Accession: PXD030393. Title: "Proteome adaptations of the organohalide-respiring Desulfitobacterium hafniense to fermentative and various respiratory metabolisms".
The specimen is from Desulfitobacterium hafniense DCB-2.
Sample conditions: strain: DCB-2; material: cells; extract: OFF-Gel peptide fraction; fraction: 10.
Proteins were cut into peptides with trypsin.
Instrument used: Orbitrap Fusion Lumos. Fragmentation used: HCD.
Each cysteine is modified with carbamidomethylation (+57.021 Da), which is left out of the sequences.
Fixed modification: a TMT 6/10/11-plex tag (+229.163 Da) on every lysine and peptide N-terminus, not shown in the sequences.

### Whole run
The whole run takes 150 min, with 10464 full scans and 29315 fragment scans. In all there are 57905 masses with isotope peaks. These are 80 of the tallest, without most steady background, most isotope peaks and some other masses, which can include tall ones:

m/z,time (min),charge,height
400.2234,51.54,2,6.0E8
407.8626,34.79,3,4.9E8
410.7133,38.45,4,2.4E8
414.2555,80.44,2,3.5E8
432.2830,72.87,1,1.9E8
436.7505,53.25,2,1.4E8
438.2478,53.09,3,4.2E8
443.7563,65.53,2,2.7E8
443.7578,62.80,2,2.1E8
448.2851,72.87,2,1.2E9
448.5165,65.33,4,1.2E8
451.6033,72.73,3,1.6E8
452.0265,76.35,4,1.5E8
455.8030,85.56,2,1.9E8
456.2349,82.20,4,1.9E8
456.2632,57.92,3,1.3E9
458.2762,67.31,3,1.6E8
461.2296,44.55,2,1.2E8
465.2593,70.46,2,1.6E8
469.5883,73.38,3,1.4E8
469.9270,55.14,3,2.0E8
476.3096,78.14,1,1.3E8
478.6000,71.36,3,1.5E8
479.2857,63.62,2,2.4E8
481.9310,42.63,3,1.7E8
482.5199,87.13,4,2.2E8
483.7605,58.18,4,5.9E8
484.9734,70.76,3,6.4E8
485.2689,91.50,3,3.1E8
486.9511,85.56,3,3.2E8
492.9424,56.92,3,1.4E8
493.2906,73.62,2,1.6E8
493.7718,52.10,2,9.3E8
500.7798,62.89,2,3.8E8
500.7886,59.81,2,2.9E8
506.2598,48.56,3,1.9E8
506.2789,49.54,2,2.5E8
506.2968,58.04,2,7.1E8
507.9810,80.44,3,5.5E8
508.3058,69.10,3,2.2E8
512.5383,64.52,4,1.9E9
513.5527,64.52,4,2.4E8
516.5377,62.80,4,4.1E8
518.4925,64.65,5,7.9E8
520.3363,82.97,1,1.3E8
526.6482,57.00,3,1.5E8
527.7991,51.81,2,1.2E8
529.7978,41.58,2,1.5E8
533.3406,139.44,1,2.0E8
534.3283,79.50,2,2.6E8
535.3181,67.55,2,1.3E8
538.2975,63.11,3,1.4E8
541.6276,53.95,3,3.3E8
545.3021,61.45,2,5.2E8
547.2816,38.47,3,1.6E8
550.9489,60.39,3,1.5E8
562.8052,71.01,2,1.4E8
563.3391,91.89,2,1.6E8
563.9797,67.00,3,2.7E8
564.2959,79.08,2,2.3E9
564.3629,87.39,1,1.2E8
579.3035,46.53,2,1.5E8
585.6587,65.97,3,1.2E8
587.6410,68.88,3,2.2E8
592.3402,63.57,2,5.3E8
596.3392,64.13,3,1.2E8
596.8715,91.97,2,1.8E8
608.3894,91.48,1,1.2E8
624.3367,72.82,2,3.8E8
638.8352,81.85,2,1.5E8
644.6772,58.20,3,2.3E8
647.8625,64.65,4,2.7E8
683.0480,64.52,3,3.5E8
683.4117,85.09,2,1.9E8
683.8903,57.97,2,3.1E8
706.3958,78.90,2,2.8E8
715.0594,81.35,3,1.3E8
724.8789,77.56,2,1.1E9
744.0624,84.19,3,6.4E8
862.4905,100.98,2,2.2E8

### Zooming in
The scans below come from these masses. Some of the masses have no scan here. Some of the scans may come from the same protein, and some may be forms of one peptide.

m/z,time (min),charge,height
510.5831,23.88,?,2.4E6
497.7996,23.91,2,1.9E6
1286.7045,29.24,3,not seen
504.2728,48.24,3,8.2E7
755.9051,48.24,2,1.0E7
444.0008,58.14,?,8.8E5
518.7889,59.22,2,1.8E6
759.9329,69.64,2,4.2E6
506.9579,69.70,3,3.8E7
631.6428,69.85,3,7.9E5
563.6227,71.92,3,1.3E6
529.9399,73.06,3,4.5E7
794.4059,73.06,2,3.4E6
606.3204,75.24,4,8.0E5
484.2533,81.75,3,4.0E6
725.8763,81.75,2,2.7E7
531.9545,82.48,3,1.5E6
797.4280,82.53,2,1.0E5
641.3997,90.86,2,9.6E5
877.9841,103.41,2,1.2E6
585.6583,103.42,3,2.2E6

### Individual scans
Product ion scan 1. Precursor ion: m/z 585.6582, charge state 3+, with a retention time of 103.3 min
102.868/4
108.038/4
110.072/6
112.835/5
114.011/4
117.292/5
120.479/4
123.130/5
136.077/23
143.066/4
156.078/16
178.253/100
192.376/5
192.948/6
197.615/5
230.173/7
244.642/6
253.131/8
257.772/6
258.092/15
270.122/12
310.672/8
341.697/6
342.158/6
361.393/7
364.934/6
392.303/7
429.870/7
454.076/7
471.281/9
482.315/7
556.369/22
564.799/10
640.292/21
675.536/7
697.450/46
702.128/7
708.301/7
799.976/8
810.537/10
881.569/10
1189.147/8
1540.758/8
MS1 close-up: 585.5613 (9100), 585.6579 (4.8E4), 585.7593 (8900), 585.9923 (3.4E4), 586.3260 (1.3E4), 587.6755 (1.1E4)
Best candidate: GPSIIIAYAPCINH [confident, 99%]
Fragment matches: {"110.072": "imm(H)", "136.077": "imm(Y)", "156.078": "y1", "230.173": "cleaved tag", "270.122": "y2", "471.281": "b3", "640.292": "y5", "697.450": "b5", "810.537": "b6", "881.569": "b7"}

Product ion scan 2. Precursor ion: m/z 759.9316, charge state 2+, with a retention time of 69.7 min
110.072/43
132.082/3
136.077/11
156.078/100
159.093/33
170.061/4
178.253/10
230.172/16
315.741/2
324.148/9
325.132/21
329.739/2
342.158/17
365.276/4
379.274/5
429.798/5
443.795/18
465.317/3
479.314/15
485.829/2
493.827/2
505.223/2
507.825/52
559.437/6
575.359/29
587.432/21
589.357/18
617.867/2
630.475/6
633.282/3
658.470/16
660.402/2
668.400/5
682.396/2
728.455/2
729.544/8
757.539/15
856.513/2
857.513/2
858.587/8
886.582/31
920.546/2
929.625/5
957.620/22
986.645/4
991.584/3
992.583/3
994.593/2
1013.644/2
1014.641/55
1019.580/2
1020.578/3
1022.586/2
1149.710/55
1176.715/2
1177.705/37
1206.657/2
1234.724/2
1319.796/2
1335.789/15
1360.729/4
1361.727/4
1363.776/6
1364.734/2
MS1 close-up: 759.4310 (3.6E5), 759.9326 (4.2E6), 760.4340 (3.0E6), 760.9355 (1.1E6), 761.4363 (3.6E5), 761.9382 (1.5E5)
Best candidate: KAVEAGYWH [confident, 99%]
Fragment matches: {"110.072": "imm(H)", "136.077": "imm(Y)", "156.078": "y1", "159.093": "imm(W)", "230.172": "cleaved tag", "324.148": "y2-18", "342.158": "y2", "443.795": "b4(2+)", "479.314": "b5(2+)", "505.223": "y3", "507.825": "b6(2+)", "559.437": "a1", "587.432": "b1", "589.357": "b7(2+)", "630.475": "a2", "633.282": "y5", "658.470": "b2", "682.396": "b8(2+)", "729.544": "a3", "757.539": "b3", "858.587": "a4", "886.582": "b4", "929.625": "a5", "957.620": "b5", "986.645": "a6", "1014.641": "b6", "1149.710": "a7", "1177.705": "b7", "1335.789": "a8", "1363.776": "b8"}

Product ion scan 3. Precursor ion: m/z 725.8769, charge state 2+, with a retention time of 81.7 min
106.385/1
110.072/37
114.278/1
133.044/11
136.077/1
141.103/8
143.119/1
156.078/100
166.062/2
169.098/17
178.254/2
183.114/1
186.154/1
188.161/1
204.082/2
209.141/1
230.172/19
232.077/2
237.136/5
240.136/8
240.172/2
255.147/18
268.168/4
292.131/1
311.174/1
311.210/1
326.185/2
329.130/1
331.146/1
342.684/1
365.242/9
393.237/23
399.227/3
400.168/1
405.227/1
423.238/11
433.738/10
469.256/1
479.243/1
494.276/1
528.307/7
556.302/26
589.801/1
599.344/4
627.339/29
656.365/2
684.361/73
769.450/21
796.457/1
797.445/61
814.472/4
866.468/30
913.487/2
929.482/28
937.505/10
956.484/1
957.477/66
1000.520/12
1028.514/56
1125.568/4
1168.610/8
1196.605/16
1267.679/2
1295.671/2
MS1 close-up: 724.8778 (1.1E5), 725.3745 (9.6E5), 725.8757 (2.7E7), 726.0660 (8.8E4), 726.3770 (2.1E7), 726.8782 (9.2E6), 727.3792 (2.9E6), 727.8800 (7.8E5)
Best candidate: YYAGLCAPAVH [confident, 99%]
Fragment matches: {"110.072": "imm(H)", "133.044": "imm(C(cam))", "136.077": "imm(Y)", "141.103": "int(AP-28)", "156.078": "y1", "169.098": "int(AP)", "204.082": "int(CA-28)", "230.172": "cleaved tag", "232.077": "int(CA)", "237.136": "y2-18", "240.136": "int(APA)", "255.147": "y2", "268.168": "int(PAV)", "292.131": "int(YAG)", "326.185": "y3", "329.130": "int(CAP)", "331.146": "int(GLC)", "365.242": "a1", "393.237": "b1", "400.168": "int(CAPA)", "405.227": "y4-18", "423.238": "y4", "494.276": "y5", "528.307": "a2", "556.302": "b2", "599.344": "a3", "627.339": "b3", "656.365": "a4", "684.361": "b4", "769.450": "a5", "797.445": "b5", "929.482": "a6", "957.477": "b6", "1000.520": "a7", "1028.514": "b7", "1125.568": "b8", "1168.610": "a9", "1196.605": "b9", "1267.679": "a10", "1295.671": "b10"}

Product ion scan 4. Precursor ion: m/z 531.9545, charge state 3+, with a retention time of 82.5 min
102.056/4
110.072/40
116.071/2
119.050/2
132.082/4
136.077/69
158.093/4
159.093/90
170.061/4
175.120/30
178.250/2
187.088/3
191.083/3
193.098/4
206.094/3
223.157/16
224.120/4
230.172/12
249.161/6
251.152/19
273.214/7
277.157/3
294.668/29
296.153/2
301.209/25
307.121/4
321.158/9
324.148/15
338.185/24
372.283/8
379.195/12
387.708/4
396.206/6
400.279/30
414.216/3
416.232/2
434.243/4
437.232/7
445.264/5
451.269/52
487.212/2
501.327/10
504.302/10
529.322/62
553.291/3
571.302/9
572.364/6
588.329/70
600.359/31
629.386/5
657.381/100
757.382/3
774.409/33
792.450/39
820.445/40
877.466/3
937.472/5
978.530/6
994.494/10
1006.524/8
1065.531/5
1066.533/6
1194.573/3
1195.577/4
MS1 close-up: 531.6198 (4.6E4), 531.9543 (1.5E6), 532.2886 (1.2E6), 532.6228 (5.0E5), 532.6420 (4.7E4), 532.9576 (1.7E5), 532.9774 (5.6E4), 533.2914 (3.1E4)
Best candidate: AVEAGYWHLYR [confident, 99%]
Fragment matches: {"102.056": "imm(E)", "110.072": "imm(H)", "136.077": "imm(Y)", "158.093": "y1-17", "159.093": "imm(W)", "175.120": "y1", "223.157": "int(HL-28)", "230.172": "cleaved tag", "249.161": "int(LY-28)", "251.152": "int(HL)", "273.214": "a1", "277.157": "int(LY)", "294.668": "y4(2+)", "296.153": "int(WH-28)", "301.209": "b1", "321.158": "y2-17", "324.148": "int(WH)", "338.185": "y2", "372.283": "a2", "379.195": "y5-17(2+)", "387.708": "y5(2+)", "400.279": "b2", "414.216": "int(HLY)", "434.243": "y3-17", "437.232": "int(WHL)", "451.269": "y3", "487.212": "int(YWH)", "501.327": "a3", "529.322": "b3", "571.302": "y4-17", "572.364": "a4", "588.329": "y4", "600.359": "b4", "629.386": "a5", "657.381": "b5", "757.382": "y5-17", "774.409": "y5", "792.450": "a6", "820.445": "b6", "937.472": "y6", "978.530": "a7", "994.494": "y7", "1006.524": "b7", "1065.531": "y8", "1066.533": "y8 13C", "1194.573": "y9", "1195.577": "y9 13C"}

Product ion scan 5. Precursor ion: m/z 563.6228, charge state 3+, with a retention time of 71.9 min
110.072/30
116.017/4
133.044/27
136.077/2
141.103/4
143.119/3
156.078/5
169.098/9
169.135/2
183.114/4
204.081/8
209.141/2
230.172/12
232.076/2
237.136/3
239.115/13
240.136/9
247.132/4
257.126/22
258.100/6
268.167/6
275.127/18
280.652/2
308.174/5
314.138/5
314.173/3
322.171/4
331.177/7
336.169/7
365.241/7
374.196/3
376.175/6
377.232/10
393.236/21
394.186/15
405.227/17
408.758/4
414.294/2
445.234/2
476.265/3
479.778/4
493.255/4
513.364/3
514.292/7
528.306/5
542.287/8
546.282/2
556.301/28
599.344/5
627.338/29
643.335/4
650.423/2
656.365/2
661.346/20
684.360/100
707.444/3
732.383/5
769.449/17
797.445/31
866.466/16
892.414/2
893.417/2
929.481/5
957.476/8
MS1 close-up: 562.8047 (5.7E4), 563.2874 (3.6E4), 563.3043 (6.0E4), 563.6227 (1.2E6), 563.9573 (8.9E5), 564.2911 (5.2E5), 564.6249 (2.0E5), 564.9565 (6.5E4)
Compared with scan 3, the neutral mass is about 238.11 Da heavier. Recurring here: that scan's b1, b2, b3, b4, b5 and b6. Shifted by that mass: scan 3's y1 to 394.186 (y3 here), y2 to 493.255 (y4 here), y4 to 661.346 (y6 here), y5 to 732.383 (y7 here).
Best candidate: YYAGLCAPAVHHT [confident, 99%]
Fragment matches: {"110.072": "imm(H)", "133.044": "imm(C(cam))", "136.077": "imm(Y)", "141.103": "int(AP-28)", "169.098": "int(AP)", "204.081": "int(CA-28)", "209.141": "int(VH-28)", "230.172": "cleaved tag", "232.076": "int(CA)", "237.136": "int(VH)", "239.115": "y2-18", "240.136": "int(APA)", "247.132": "y4(2+)", "257.126": "y2", "268.167": "int(PAV)", "275.127": "int(HH)", "308.174": "int(AVH)", "322.171": "y6-18(2+)", "331.177": "y6(2+)", "365.241": "a1", "374.196": "int(VHH)", "376.175": "y3-18", "393.236": "b1", "394.186": "y3", "405.227": "int(PAVH)", "445.234": "int(AVHH)", "493.255": "y4", "528.306": "a2", "542.287": "int(PAVHH)", "546.282": "y5-18", "556.301": "b2", "599.344": "a3", "627.338": "b3", "643.335": "y6-18", "656.365": "a4", "661.346": "y6", "684.360": "b4", "732.383": "y7", "769.449": "a5", "797.445": "b5", "892.414": "y8", "893.417": "y8 13C", "929.481": "a6", "957.476": "b6"}

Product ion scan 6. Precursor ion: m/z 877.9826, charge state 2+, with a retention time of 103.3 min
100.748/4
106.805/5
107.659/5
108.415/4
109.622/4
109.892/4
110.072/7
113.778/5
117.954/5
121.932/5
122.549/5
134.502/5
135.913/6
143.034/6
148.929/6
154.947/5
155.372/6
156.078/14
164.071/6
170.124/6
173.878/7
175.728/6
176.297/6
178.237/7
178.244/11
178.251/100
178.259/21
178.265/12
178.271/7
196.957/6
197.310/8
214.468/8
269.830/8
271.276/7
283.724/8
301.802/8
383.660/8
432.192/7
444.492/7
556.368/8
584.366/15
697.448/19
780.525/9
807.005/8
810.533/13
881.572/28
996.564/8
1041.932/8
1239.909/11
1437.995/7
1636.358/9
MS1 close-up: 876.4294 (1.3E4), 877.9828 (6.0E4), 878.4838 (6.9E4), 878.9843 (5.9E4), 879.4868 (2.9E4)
The same neutral mass as scan 1, at another charge and at about the same time. Recurring here: that scan's b5, b6, b7 and y1.
Best candidate: GPSIIIAYAPCINH [probable, 85%]
Fragment matches: {"110.072": "imm(H)", "156.078": "y1", "556.368": "a4", "584.366": "b4", "697.448": "b5", "810.533": "b6", "881.572": "b7"}

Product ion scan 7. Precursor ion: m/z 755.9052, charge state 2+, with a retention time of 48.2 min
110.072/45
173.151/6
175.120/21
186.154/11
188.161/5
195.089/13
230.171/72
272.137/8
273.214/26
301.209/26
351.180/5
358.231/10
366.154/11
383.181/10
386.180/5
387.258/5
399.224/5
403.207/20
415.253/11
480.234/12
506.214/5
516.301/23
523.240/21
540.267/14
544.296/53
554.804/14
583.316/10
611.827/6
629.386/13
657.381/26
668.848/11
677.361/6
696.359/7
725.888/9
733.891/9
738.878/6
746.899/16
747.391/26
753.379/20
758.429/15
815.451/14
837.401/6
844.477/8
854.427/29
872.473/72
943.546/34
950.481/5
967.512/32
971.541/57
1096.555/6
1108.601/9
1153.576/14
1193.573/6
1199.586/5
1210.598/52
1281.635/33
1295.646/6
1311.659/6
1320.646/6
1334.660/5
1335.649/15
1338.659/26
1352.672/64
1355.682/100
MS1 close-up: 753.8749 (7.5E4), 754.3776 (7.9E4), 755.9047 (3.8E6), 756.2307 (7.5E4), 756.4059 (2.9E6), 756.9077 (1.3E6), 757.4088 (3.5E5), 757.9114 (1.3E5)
Best candidate: AGGEITGGVHGGNR [confident, 99%]
Fragment matches: {"110.072": "imm(H)", "175.120": "y1", "195.089": "int(HG)", "230.171": "cleaved tag", "272.137": "y2-17", "273.214": "a1", "301.209": "b1", "351.180": "int(GGVH)", "358.231": "b2", "366.154": "int(HGGN)", "386.180": "y4-17", "387.258": "a3", "403.207": "y4", "415.253": "b3", "516.301": "a4", "523.240": "y5-17", "540.267": "y5", "544.296": "b4", "554.804": "b10(2+)", "583.316": "b11(2+)", "611.827": "b12(2+)", "629.386": "a5", "657.381": "b5", "668.848": "b13(2+)", "696.359": "y7", "746.899": "parent-18(2+)", "747.391": "parent-17(2+)", "753.379": "y8", "758.429": "b6", "815.451": "b7", "837.401": "y9-17", "844.477": "a8", "854.427": "y9", "872.473": "b8", "943.546": "a9", "950.481": "y10-17", "967.512": "y10", "971.541": "b9", "1096.555": "y11", "1108.601": "b10", "1153.576": "y12", "1193.573": "y13-17", "1210.598": "y13"}

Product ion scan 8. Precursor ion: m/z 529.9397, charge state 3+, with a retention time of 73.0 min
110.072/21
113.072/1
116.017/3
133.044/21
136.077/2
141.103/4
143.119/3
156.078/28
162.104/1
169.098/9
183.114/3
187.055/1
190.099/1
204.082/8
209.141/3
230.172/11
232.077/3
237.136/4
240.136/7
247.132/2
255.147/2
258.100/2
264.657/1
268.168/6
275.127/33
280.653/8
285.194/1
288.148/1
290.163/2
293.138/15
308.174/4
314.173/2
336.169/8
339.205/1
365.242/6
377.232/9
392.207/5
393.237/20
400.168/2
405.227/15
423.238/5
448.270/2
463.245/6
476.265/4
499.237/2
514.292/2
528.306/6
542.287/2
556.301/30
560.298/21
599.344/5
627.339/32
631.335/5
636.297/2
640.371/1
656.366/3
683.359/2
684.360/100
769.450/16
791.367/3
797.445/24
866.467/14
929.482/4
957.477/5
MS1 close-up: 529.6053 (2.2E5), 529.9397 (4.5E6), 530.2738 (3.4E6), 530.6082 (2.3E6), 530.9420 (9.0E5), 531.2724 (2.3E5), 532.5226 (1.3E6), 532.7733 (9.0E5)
Relative to scan 5, the neutral mass is about 101.05 Da lighter. Recurring here: scan 5's b1, b2, b3, b4, b5 and b6. Shifted by that mass, divided by the ion's charge: that scan's y2 to 156.078 (y1 here), y3 to 293.138 (y2 here), y4 to 392.207 (y3 here), y6 to 560.298 (y5 here), y6(2+) to 280.653 (y5(2+) here).
Best candidate: YYAGLCAPAVHH [confident, 99%]
Fragment matches: {"110.072": "imm(H)", "133.044": "imm(C(cam))", "136.077": "imm(Y)", "141.103": "int(AP-28)", "156.078": "y1", "169.098": "int(AP)", "204.082": "int(CA-28)", "209.141": "int(VH-28)", "230.172": "cleaved tag", "232.077": "int(CA)", "237.136": "int(VH)", "240.136": "int(APA)", "268.168": "int(PAV)", "275.127": "y2-18", "280.653": "y5(2+)", "293.138": "y2", "308.174": "int(AVH)", "339.205": "int(APAV)", "365.242": "a1", "392.207": "y3", "393.237": "b1", "400.168": "int(CAPA)", "405.227": "int(PAVH)", "463.245": "y4", "528.306": "a2", "556.301": "b2", "560.298": "y5", "599.344": "a3", "627.339": "b3", "631.335": "y6", "656.366": "a4", "684.360": "b4", "769.450": "a5", "791.367": "y7", "797.445": "b5", "929.482": "a6", "957.477": "b6"}

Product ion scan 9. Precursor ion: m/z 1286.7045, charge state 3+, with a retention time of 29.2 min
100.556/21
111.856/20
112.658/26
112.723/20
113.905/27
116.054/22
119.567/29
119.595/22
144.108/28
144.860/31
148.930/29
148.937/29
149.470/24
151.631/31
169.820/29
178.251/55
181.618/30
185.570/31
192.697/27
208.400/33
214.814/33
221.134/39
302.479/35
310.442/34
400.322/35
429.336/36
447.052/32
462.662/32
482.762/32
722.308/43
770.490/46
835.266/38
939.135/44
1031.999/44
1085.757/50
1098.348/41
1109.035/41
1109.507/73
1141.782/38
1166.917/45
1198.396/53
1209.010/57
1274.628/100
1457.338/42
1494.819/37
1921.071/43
Best candidate: not identified

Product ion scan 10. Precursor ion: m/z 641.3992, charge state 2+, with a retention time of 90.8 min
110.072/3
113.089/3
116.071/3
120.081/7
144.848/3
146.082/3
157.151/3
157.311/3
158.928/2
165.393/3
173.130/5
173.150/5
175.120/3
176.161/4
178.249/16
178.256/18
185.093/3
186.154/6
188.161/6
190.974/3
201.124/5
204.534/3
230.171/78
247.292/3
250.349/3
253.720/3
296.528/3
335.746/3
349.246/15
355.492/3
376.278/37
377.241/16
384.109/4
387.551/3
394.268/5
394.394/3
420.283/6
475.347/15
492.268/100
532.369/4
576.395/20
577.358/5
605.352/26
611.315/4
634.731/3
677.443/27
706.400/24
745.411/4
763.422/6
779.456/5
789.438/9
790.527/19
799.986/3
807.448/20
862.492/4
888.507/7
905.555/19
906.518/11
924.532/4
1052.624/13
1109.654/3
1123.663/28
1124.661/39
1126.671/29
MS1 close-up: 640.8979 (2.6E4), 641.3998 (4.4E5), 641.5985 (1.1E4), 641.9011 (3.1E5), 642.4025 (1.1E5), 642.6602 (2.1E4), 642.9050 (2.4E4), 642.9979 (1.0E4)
Best candidate: FDITTVK [confident, 99%]
Fragment matches: {"120.081": "imm(F)", "173.130": "int(TV-28)", "201.124": "int(TV)", "230.171": "cleaved tag", "349.246": "a1", "376.278": "y1", "377.241": "b1", "475.347": "y2", "492.268": "b2", "576.395": "y3", "577.358": "a3", "605.352": "b3", "677.443": "y4", "706.400": "b4", "779.456": "a5", "789.438": "b5-18", "790.527": "y5", "807.448": "b5", "888.507": "b6-18", "905.555": "y6", "906.518": "b6"}

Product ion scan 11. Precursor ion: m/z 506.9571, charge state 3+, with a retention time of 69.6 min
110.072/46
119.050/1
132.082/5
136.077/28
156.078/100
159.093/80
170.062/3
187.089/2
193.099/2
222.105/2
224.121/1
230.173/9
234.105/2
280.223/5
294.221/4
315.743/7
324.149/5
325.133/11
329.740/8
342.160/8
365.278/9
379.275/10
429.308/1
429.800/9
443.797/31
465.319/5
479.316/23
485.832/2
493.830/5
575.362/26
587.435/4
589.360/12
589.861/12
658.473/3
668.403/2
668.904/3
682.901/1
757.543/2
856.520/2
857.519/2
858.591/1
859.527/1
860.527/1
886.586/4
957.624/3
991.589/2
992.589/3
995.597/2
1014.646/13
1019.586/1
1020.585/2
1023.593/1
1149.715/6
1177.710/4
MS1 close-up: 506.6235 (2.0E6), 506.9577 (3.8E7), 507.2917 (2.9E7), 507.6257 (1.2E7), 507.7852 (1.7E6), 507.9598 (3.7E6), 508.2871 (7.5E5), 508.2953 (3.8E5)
The same neutral mass as scan 2, in a different charge state and at about the same time. The peaks in common include scan 2's b4(2+), b5, b5(2+), b6, b7, b7(2+), y1 and y2.
Best candidate: KAVEAGYWH [confident, 99%]
Fragment matches: {"110.072": "imm(H)", "136.077": "imm(Y)", "156.078": "y1", "159.093": "imm(W)", "230.173": "cleaved tag", "294.221": "b1(2+)", "324.149": "y2-18", "329.740": "b2(2+)", "342.160": "y2", "379.275": "b3(2+)", "443.797": "b4(2+)", "479.316": "b5(2+)", "587.435": "b1", "589.360": "b7(2+)", "589.861": "b7(2+) 13C", "658.473": "b2", "757.543": "b3", "858.591": "a4", "886.586": "b4", "957.624": "b5", "1014.646": "b6", "1149.715": "a7", "1177.710": "b7"}

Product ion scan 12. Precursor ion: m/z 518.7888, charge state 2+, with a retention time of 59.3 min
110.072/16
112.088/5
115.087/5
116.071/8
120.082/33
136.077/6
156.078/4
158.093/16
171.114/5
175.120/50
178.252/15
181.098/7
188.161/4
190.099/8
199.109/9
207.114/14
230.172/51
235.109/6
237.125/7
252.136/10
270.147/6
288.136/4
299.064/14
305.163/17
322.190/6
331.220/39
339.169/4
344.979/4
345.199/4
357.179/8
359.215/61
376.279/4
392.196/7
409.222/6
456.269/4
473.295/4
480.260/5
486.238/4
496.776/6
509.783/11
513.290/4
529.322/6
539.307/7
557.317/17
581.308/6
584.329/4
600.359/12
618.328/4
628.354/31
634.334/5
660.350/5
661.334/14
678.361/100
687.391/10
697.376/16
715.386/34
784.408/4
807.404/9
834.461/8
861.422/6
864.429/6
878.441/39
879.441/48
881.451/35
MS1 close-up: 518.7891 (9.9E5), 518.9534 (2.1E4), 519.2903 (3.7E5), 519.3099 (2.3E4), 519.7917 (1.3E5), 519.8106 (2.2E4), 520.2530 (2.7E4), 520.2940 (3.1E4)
Best candidate: EPTASFR [confident, 99%]
Fragment matches: {"112.088": "imm(R-17)", "120.082": "imm(F)", "158.093": "y1-17", "171.114": "int(PT-28)", "175.120": "y1", "181.098": "int(PT-18)", "199.109": "int(PT)", "207.114": "int(SF-28)", "230.172": "cleaved tag", "235.109": "int(SF)", "252.136": "int(PTA-18)", "270.147": "int(PTA)", "305.163": "y2-17", "322.190": "y2", "331.220": "a1", "357.179": "int(PTAS)", "359.215": "b1", "392.196": "y3-17", "409.222": "y3", "456.269": "b2", "480.260": "y4", "509.783": "parent-18(2+)", "529.322": "a3", "539.307": "b3-18", "557.317": "b3", "581.308": "y5", "600.359": "a4", "628.354": "b4", "660.350": "y6-18", "661.334": "y6-17", "678.361": "y6", "687.391": "a5", "697.376": "b5-18", "715.386": "b5"}

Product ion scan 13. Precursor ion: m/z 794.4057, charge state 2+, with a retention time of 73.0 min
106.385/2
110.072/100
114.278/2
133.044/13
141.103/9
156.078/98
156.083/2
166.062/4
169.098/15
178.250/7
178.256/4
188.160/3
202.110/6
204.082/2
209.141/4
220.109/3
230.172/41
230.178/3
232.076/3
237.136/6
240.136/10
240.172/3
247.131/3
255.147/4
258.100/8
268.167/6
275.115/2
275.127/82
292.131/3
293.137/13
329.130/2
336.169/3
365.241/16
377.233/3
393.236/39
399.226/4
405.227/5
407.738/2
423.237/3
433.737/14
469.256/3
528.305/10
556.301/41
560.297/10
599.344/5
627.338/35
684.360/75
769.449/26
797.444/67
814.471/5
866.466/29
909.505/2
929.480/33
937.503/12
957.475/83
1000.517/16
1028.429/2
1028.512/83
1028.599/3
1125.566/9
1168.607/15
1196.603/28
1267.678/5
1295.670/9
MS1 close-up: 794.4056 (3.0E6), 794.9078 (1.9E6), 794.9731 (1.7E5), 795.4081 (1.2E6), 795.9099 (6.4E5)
Same neutral mass as scan 8, at another charge and at about the same time. Recurring here: scan 8's b2, b3, b4, b5, b6, y1, y2 and y5.
Best candidate: YYAGLCAPAVHH [confident, 99%]
Fragment matches: {"110.072": "imm(H)", "133.044": "imm(C(cam))", "141.103": "int(AP-28)", "156.078": "y1", "169.098": "int(AP)", "204.082": "int(CA-28)", "209.141": "int(VH-28)", "230.172": "cleaved tag", "232.076": "int(CA)", "237.136": "int(VH)", "240.136": "int(APA)", "268.167": "int(PAV)", "275.127": "y2-18", "292.131": "int(YAG)", "293.137": "y2", "329.130": "int(CAP)", "365.241": "a1", "393.236": "b1", "405.227": "int(PAVH)", "528.305": "a2", "556.301": "b2", "560.297": "y5", "599.344": "a3", "627.338": "b3", "684.360": "b4", "769.449": "a5", "797.444": "b5", "929.480": "a6", "957.475": "b6", "1000.517": "a7", "1028.512": "b7", "1125.566": "b8", "1168.607": "a9", "1196.603": "b9", "1267.678": "a10", "1295.670": "b10"}

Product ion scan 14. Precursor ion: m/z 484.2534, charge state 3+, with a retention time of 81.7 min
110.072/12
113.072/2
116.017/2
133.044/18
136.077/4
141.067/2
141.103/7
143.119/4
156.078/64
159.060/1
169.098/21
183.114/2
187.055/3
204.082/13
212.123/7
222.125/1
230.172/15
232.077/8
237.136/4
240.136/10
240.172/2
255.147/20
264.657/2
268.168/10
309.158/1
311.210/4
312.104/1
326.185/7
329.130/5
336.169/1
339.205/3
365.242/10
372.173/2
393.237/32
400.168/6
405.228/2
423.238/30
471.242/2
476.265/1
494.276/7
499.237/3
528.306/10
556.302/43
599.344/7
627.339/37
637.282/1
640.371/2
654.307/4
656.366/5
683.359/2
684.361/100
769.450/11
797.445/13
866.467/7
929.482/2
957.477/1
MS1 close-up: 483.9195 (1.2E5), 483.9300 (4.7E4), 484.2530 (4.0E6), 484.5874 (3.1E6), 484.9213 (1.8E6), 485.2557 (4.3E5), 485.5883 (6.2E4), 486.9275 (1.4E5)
Same neutral mass as scan 3, at another charge and at about the same time. Shared peaks include that scan's b4, b5, b6, y1, y2, y3, y4 and y5.
Best candidate: YYAGLCAPAVH [confident, 99%]
Fragment matches: {"110.072": "imm(H)", "133.044": "imm(C(cam))", "136.077": "imm(Y)", "141.103": "int(AP-28)", "156.078": "y1", "169.098": "int(AP)", "204.082": "int(CA-28)", "212.123": "y4(2+)", "230.172": "cleaved tag", "232.077": "int(CA)", "237.136": "y2-18", "240.136": "int(APA)", "255.147": "y2", "268.168": "int(PAV)", "326.185": "y3", "329.130": "int(CAP)", "339.205": "int(APAV)", "365.242": "a1", "393.237": "b1", "400.168": "int(CAPA)", "405.228": "y4-18", "423.238": "y4", "494.276": "y5", "528.306": "a2", "556.302": "b2", "599.344": "a3", "627.339": "b3", "654.307": "y6", "656.366": "a4", "684.361": "b4", "769.450": "a5", "797.445": "b5", "929.482": "a6", "957.477": "b6"}

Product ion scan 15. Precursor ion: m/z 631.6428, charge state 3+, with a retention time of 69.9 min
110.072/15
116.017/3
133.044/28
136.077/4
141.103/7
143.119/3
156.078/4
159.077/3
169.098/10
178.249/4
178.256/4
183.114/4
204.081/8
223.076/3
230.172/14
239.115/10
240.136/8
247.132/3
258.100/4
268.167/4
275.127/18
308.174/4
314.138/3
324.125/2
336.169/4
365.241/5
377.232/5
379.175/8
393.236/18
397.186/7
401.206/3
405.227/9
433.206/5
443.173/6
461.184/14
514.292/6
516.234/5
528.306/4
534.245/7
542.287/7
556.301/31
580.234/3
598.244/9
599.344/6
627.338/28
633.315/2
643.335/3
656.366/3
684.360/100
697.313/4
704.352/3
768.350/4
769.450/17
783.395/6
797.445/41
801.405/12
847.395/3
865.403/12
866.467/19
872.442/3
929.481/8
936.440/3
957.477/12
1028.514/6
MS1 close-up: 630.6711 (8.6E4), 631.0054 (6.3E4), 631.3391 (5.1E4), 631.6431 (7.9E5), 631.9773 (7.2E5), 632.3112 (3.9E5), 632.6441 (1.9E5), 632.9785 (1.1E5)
Relative to scan 5, the neutral mass is about 204.06 Da heavier. The peaks in common include that scan's b1, b2, b3, b4, b5 and b6. Moved by the same mass, divided by the ion's charge: scan 5's y2 to 461.184 (y4 here), y3 to 598.244 (y5 here), y4 to 697.313 (y6 here), y6 to 865.403 (y8 here), y6(2+) to 433.206 (y8(2+) here).
Best candidate: YYAGLCAPAVHHTM[Oxidation]G [confident, 98%]
Fragment matches: {"110.072": "imm(H)", "133.044": "imm(C(cam))", "136.077": "imm(Y)", "141.103": "int(AP-28)", "159.077": "y2-64", "169.098": "int(AP)", "223.076": "y2", "230.172": "cleaved tag", "239.115": "int(HT)", "240.136": "int(APA)", "247.132": "int(HH-28)", "268.167": "int(PAV)", "275.127": "int(HH)", "308.174": "int(AVH)", "324.125": "y3", "365.241": "a1", "393.236": "b1", "397.186": "y4-64", "401.206": "y8-64(2+)", "405.227": "int(PAVH)", "433.206": "y8(2+)", "443.173": "y4-18", "461.184": "y4", "528.306": "a2", "534.245": "y5-64", "542.287": "int(PAVHH)", "556.301": "b2", "580.234": "y5-18", "598.244": "y5", "599.344": "a3", "627.338": "b3", "633.315": "y6-64", "643.335": "int(PAVHHT)", "656.366": "a4", "684.360": "b4", "697.313": "y6", "704.352": "y7-64", "768.350": "y7", "769.450": "a5", "797.445": "b5", "801.405": "y8-64", "847.395": "y8-18", "865.403": "y8", "872.442": "y9-64", "929.481": "a6", "936.440": "y9", "957.477": "b6", "1028.514": "b7"}

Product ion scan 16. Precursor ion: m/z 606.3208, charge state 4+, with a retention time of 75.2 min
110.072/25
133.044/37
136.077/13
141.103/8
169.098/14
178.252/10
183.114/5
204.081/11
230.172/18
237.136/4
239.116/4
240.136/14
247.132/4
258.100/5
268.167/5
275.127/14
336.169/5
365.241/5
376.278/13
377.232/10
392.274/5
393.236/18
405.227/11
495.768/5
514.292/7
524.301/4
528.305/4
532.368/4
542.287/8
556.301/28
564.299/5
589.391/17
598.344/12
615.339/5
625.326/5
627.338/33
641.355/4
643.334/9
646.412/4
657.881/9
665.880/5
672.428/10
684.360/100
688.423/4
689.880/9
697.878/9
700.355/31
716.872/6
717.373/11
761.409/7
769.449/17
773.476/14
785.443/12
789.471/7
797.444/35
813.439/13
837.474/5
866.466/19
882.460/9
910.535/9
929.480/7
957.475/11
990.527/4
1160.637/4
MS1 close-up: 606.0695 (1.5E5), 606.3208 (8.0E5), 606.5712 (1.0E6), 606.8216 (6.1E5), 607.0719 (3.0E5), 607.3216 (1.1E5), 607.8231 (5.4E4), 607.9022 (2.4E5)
Relative to scan 15, the neutral mass is about 529.35 Da heavier. The peaks in common include scan 15's b1, b2, b3, b4, b5 and b6. Moved by the same mass, divided by the ion's charge: that scan's y4 to 990.527 (y7 here), y8(2+) to 697.878 (y11(2+) here).
Best candidate: YYAGLCAPAVHH[Oxidation]TM[Oxidation]GGVK [likely, 70%]
Fragment matches: {"110.072": "imm(H)", "133.044": "imm(C(cam))", "136.077": "imm(Y)", "141.103": "int(AP-28)", "169.098": "int(AP)", "230.172": "cleaved tag", "237.136": "int(VH)", "240.136": "int(APA)", "268.167": "int(PAV)", "365.241": "a1", "376.278": "y1", "393.236": "b1", "405.227": "int(PAVH)", "495.768": "y7(2+)", "528.305": "a2", "532.368": "y3", "556.301": "b2", "564.299": "y8(2+)", "589.391": "y4", "627.338": "b3", "665.880": "y11-64(2+)", "672.428": "y5-64", "684.360": "b4", "697.878": "y11(2+)", "716.872": "b11(2+)", "769.449": "a5", "773.476": "y6-64", "797.444": "b5", "837.474": "y6", "929.480": "a6", "957.475": "b6", "990.527": "y7"}

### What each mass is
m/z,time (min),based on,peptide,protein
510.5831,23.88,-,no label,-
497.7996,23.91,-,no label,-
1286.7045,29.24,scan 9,no label,-
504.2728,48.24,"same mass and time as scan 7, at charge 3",AGGEITGGVHGGNR,Urocanate reductase (B8FUP4)
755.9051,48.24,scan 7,AGGEITGGVHGGNR,Urocanate reductase (B8FUP4)
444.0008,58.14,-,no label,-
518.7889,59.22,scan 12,EPTASFR,Pyruvate:ferredoxin oxidoreductase (B8FY18)
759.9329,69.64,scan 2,KAVEAGYWH,Pyruvate:ferredoxin oxidoreductase (B8FY18)
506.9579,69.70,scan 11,KAVEAGYWH,Pyruvate:ferredoxin oxidoreductase (B8FY18)
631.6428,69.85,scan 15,YYAGLCAPAVHHTM[Oxidation]G,Urocanate reductase (B8FUP4)
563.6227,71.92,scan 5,YYAGLCAPAVHHT,Urocanate reductase (B8FUP4)
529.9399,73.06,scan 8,YYAGLCAPAVHH,Urocanate reductase (B8FUP4)
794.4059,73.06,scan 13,YYAGLCAPAVHH,Urocanate reductase (B8FUP4)
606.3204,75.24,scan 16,YYAGLCAPAVHH[Oxidation]TM[Oxidation]GGVK (uncertain),"Urocanate reductase (B8FUP4), if the peptide is right"
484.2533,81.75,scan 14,YYAGLCAPAVH,Urocanate reductase (B8FUP4)
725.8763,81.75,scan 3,YYAGLCAPAVH,Urocanate reductase (B8FUP4)
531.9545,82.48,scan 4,AVEAGYWHLYR,Pyruvate:ferredoxin oxidoreductase (B8FY18)
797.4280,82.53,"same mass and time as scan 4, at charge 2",AVEAGYWHLYR,Pyruvate:ferredoxin oxidoreductase (B8FY18)
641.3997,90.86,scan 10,FDITTVK,Pyruvate:ferredoxin oxidoreductase (B8FY18)
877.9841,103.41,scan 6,GPSIIIAYAPCINH,Pyruvate:ferredoxin oxidoreductase (B8FY18)
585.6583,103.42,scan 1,GPSIIIAYAPCINH,Pyruvate:ferredoxin oxidoreductase (B8FY18)

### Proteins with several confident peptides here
- Scans 1, 2, 4, 6, 10, 11 and 12: 5 peptides of Pyruvate:ferredoxin oxidoreductase (Dhaf_0054, B8FY18). These scans cover residues 793-799, 1065-1078, 1093-1104 and 1123-1129 of its 1176 residues.
- Scans 3, 5, 7, 8, 13, 14 and 15: 5 peptides of Urocanate reductase (Dhaf_4309, B8FUP4). These scans cover residues 410-424 and 447-460 of its 598 residues. Scan 16 may belong here too.